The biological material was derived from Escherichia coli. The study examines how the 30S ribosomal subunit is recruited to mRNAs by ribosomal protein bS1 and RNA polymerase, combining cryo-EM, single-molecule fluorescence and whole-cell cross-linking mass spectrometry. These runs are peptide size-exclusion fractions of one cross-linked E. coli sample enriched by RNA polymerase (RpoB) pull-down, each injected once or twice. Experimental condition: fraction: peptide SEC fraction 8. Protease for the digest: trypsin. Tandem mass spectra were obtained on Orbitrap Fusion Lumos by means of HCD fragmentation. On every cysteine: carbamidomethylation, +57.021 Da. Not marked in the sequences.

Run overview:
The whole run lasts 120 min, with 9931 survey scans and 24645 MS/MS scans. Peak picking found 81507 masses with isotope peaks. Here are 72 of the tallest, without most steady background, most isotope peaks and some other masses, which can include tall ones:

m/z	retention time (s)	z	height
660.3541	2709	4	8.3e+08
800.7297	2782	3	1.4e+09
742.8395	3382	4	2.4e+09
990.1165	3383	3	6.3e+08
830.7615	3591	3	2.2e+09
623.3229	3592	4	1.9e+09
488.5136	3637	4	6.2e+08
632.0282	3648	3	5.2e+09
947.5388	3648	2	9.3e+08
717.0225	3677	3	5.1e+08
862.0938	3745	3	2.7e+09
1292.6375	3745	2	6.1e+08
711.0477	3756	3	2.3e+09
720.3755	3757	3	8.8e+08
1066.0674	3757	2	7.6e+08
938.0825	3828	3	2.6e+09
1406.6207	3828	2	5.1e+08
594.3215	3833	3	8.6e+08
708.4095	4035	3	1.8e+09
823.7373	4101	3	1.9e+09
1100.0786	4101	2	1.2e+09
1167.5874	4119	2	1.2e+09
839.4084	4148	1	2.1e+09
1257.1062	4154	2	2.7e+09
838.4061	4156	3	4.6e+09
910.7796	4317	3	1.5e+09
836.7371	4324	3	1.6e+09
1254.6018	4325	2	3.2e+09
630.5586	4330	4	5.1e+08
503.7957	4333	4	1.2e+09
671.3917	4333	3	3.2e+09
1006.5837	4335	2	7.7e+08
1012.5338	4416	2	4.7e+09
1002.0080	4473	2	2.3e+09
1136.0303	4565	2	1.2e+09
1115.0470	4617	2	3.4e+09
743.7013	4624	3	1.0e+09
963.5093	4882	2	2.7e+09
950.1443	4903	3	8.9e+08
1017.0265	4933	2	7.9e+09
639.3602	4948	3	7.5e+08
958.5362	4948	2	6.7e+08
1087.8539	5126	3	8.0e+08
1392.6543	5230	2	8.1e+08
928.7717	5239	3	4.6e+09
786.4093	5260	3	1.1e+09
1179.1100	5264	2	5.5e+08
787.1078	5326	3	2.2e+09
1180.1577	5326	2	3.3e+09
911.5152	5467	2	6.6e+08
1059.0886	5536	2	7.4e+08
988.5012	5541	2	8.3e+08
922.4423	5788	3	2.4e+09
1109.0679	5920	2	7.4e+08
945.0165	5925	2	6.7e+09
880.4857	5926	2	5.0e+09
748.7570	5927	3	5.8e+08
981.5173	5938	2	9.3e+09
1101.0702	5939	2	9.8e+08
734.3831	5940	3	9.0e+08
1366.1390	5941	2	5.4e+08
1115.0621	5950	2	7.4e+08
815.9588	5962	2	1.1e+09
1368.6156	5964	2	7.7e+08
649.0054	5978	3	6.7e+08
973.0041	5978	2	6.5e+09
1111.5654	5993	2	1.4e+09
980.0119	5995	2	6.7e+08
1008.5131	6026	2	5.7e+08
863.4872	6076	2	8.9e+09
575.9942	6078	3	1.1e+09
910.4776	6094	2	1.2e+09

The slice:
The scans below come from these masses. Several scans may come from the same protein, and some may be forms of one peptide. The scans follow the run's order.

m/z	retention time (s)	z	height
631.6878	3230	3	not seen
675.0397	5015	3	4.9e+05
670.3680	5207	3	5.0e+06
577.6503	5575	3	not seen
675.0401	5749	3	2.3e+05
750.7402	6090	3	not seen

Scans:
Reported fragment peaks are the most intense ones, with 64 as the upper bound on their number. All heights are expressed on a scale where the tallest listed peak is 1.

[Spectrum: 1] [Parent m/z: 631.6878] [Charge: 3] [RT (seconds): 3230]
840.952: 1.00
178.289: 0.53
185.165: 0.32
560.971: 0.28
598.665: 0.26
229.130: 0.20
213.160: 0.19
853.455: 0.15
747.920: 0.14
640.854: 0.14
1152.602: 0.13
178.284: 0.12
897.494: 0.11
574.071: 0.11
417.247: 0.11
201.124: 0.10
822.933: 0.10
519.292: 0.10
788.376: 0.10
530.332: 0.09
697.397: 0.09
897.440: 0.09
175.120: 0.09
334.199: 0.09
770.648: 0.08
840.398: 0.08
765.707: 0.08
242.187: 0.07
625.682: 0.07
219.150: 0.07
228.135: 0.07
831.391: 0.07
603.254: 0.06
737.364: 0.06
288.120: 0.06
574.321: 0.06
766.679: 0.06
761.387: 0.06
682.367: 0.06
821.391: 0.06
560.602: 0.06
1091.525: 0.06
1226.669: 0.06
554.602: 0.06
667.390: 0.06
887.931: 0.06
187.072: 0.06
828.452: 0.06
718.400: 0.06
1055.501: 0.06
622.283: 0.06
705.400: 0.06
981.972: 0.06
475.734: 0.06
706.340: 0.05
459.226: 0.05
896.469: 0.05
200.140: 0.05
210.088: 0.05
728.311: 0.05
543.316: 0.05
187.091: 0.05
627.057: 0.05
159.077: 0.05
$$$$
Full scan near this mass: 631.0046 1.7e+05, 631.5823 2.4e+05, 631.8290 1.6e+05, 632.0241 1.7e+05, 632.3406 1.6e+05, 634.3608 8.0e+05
Matched peaks:
m/z 159.077: int(GE-CO)
m/z 175.120: y1+
m/z 185.165: a2+
m/z 187.072: int(GE)
m/z 213.160: b2+
m/z 242.187: a3+
m/z 288.120: int(GET)
m/z 334.199: y5++
m/z 417.247: y3+
m/z 519.292: y9++
m/z 530.332: y4+
m/z 560.971: y15+++
m/z 598.665: y16+++
m/z 625.682: prec-H2O+++
m/z 640.854: y11++
m/z 667.390: y5+
m/z 682.367: b13++
m/z 697.397: y12++
m/z 747.920: y13++
m/z 840.952: y15++
m/z 853.455: y7+
m/z 897.494: y16++
m/z 1152.602: y10+
m/z 1226.669: b12+
Possible identities: {"VLGETIKDALGEHILER": "99%"}
Source protein: Phosphoenolpyruvate carboxylase (ppc, Q8X743)

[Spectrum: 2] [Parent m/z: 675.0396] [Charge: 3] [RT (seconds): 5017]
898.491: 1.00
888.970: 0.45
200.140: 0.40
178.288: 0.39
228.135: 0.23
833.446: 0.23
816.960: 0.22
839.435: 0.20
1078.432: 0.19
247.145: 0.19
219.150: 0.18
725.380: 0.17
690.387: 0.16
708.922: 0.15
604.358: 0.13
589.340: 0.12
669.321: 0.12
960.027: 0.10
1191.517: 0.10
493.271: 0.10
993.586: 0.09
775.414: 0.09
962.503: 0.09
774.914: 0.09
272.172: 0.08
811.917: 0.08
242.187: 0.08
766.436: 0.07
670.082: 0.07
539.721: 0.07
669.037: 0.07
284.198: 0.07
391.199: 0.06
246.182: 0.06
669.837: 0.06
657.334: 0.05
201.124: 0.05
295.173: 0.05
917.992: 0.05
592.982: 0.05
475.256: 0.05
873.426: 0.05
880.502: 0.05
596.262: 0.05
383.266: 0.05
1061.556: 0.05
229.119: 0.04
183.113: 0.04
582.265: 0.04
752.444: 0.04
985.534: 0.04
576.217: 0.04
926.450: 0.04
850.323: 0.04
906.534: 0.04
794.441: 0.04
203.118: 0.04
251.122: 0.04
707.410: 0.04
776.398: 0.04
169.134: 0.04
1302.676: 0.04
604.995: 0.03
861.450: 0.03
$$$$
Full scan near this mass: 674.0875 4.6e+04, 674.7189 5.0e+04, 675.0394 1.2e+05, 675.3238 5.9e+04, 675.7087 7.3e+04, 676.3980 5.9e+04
Matched peaks:
m/z 200.140: a2+
m/z 228.135: b2+
m/z 391.199: b3+
m/z 669.037: prec-H2O+++
m/z 708.922: y12++
m/z 752.444: y6+
m/z 766.436: y13++
m/z 816.960: y14++
m/z 880.502: y7+
m/z 898.491: y15++
m/z 993.586: y8+
Possible identities: {"NIYTDPLNVLQAE(me)LLHR": "85%"}
Source protein: Phosphoenolpyruvate carboxylase (ppc, Q8X743)

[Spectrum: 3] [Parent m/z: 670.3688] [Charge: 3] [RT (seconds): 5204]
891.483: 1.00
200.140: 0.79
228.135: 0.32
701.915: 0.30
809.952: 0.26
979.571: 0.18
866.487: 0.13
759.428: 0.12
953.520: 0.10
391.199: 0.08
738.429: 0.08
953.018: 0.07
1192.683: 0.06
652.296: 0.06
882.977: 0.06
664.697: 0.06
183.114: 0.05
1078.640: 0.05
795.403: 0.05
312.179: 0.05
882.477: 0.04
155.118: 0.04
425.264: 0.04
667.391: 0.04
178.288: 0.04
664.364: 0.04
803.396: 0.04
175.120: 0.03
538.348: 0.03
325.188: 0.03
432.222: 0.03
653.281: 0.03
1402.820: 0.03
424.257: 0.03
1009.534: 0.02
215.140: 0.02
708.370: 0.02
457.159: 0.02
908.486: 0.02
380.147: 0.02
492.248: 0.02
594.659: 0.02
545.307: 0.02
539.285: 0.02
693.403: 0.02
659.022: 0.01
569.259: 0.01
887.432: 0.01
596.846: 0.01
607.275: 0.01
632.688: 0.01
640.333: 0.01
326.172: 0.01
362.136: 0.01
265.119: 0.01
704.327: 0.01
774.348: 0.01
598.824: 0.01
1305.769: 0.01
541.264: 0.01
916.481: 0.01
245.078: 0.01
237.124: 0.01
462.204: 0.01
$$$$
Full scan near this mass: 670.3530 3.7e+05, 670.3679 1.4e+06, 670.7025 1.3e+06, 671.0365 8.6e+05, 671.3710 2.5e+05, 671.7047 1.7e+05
Compared with scan 2, this peptide measures about 14.01 Da lighter. Shared peaks include scan 2's b2+ and b3+. Shifted by that mass, divided by the ion's charge: that scan's y6+ to 738.429, y7+ to 866.487, y8+ to 979.571, y12++ to 701.915, y13++ to 759.428.
Matched peaks:
m/z 175.120: y1+
m/z 200.140: a2+
m/z 228.135: b2+
m/z 237.124: int(YT-CO)
m/z 265.119: int(YT)
m/z 312.179: y2+
m/z 325.188: int(PLN)
m/z 326.172: int(DPL)
m/z 362.136: int(YTD-H2O)
m/z 380.147: int(YTD)
m/z 391.199: b3+
m/z 424.257: int(PLNV)
m/z 425.264: y3+
m/z 492.248: b4+
m/z 538.348: y4+
m/z 594.659: y15+++
m/z 596.846: y10++
m/z 607.275: b5+
m/z 664.364: prec-H2O+++
m/z 664.697: prec-NH3+++
m/z 667.391: y5+
m/z 693.403: y12-NH3++
m/z 701.915: y12++
m/z 704.327: b6+
m/z 738.429: y6+
m/z 759.428: y13++
m/z 809.952: y14++
m/z 866.487: y7+
m/z 882.477: y15-H2O++
m/z 882.977: y15-NH3++
m/z 891.483: y15++
m/z 979.571: y8+
m/z 1078.640: y9+
m/z 1192.683: y10+
m/z 1305.769: y11+
m/z 1402.820: y12+
Possible identities: {"NIYTDPLNVLQAELLHR": "99%"}
Source protein: Phosphoenolpyruvate carboxylase (ppc, Q8X743)

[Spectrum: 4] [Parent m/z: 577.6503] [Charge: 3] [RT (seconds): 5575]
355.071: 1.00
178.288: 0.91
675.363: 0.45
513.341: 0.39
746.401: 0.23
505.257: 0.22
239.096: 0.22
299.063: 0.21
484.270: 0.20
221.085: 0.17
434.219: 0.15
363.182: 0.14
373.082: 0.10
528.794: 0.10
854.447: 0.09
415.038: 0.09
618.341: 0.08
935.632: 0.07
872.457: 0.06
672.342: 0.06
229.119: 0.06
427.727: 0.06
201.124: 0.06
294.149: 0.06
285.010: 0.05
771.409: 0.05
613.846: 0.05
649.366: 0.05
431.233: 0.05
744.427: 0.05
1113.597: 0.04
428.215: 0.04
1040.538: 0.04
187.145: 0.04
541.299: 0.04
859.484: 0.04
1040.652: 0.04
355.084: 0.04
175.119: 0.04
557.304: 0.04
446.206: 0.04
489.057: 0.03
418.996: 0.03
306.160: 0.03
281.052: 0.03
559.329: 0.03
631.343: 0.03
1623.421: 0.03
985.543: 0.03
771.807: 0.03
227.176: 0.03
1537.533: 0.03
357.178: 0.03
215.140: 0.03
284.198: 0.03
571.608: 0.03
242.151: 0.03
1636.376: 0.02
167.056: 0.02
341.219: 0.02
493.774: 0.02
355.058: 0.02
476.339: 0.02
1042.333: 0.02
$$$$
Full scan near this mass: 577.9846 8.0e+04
Matched peaks:
m/z 175.119: y1+
m/z 201.124: a2+
m/z 229.119: b2+
m/z 242.151: int(IAG)
m/z 306.160: y2+
m/z 357.178: b3+
m/z 363.182: y3+
m/z 428.215: b4+
m/z 434.219: y4+
m/z 505.257: y5+
m/z 541.299: b5+
m/z 618.341: y6+
m/z 672.342: b6+
m/z 675.363: y7+
m/z 746.401: y8+
m/z 771.409: b7+
m/z 854.447: b8-H2O+
m/z 859.484: y9+
m/z 872.457: b8+
m/z 985.543: b9+
m/z 1113.597: b11+
Possible identities: {"VEQALMVTIAGIAAGMR": "99%"}
Source protein: Phosphoenolpyruvate carboxylase (ppc, Q8X743)

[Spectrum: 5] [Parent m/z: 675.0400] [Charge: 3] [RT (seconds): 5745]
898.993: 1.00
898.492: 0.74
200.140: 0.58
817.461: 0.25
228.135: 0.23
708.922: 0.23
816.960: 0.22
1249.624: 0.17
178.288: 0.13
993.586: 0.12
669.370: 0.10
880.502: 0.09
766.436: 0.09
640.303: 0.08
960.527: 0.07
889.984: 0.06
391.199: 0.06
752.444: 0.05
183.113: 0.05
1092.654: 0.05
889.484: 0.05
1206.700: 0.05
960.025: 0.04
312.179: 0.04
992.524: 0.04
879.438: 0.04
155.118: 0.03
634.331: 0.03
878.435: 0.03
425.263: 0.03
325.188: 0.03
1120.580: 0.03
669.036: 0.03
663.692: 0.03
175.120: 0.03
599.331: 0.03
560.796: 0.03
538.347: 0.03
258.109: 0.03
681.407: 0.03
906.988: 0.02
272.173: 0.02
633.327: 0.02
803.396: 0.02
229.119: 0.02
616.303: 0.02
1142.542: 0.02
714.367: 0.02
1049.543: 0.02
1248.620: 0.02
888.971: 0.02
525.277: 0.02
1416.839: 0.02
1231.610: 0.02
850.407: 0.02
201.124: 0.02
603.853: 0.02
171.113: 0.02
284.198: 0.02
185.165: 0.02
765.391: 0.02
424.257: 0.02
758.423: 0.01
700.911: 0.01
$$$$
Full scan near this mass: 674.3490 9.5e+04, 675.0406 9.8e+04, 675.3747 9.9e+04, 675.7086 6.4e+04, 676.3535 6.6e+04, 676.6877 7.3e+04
Same precursor as scan 2, but 12 min later. The peaks in common include that scan's b3+, y6+, y7+, y8+, y12++, y13++, y14++ and y15++.
Matched peaks:
m/z 175.120: y1+
m/z 200.140: a2+
m/z 228.135: b2+
m/z 312.179: y2+
m/z 325.188: int(PLN)
m/z 391.199: b3+
m/z 424.257: int(PLNV)
m/z 425.263: y3+
m/z 538.347: y4+
m/z 599.331: y15+++
m/z 603.853: y10++
m/z 669.036: prec-H2O+++
m/z 669.370: prec-NH3+++
m/z 681.407: y5+
m/z 708.922: y12++
m/z 752.444: y6+
m/z 766.436: y13++
m/z 816.960: y14++
m/z 817.461: y14++ isotope
m/z 880.502: y7+
m/z 889.484: y15-H2O++
m/z 889.984: y15-NH3++
m/z 898.492: y15++
m/z 898.993: y15++ isotope
m/z 993.586: y8+
m/z 1092.654: y9+
m/z 1206.700: y10+
m/z 1416.839: y12+
Possible identities: {"NIYTDPLNVLQAE(me)LLHR": "90%"}
Source protein: Phosphoenolpyruvate carboxylase (ppc, Q8X743)

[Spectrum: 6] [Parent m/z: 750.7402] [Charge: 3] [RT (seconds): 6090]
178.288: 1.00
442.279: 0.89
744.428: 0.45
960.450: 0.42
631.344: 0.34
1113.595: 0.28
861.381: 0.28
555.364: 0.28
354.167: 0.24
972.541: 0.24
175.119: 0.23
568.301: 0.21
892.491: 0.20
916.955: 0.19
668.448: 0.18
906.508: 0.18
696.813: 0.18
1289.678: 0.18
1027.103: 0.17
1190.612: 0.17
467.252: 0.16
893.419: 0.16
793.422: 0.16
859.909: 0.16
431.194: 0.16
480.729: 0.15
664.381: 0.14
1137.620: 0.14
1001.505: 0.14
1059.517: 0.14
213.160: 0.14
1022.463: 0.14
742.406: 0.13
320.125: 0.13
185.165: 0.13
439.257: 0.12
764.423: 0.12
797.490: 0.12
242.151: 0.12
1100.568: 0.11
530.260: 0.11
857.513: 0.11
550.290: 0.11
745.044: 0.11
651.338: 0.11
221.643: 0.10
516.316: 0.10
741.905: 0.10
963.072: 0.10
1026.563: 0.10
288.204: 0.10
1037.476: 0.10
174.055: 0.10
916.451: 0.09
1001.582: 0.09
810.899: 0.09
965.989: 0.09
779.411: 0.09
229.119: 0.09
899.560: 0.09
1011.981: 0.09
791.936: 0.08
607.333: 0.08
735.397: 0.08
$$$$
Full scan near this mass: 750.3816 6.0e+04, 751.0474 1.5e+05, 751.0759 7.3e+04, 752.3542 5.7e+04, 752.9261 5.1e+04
Matched peaks:
m/z 175.119: y1+
m/z 221.643: y4++
m/z 354.167: b3+
m/z 439.257: a4+
m/z 442.279: y4+
m/z 467.252: b4+
m/z 550.290: b5-H2O+
m/z 555.364: y5+
m/z 568.301: b5+
m/z 651.338: b6-H2O+
m/z 668.448: y6+
m/z 764.423: b7-H2O+
m/z 797.490: y7+
m/z 892.491: y16++
m/z 1026.563: y9+
m/z 1113.595: y10+
m/z 1137.620: b10+
Possible identities: {"(pyro)-QELLTTLQNLSNDELLPVAR": "99%"}
Source protein: Phosphoenolpyruvate carboxylase (ppc, Q8X743)

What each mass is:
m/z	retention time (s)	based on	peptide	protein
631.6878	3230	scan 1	VLGETIKDALGEHILER	ppc
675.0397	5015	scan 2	NIYTDPLNVLQAE(me)LLHR	ppc
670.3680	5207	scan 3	NIYTDPLNVLQAELLHR	ppc
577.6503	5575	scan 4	VEQALMVTIAGIAAGMR	ppc
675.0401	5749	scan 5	NIYTDPLNVLQAE(me)LLHR	ppc
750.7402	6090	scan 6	(pyro)-QELLTTLQNLSNDELLPVAR	ppc

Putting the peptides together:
- Scans 1, 2, 3, 4, 5 and 6: 4 peptides of Phosphoenolpyruvate carboxylase (ppc, Q8X743). These scans cover residues 18-34, 54-73, 833-849 and 864-880 of its 883 residues.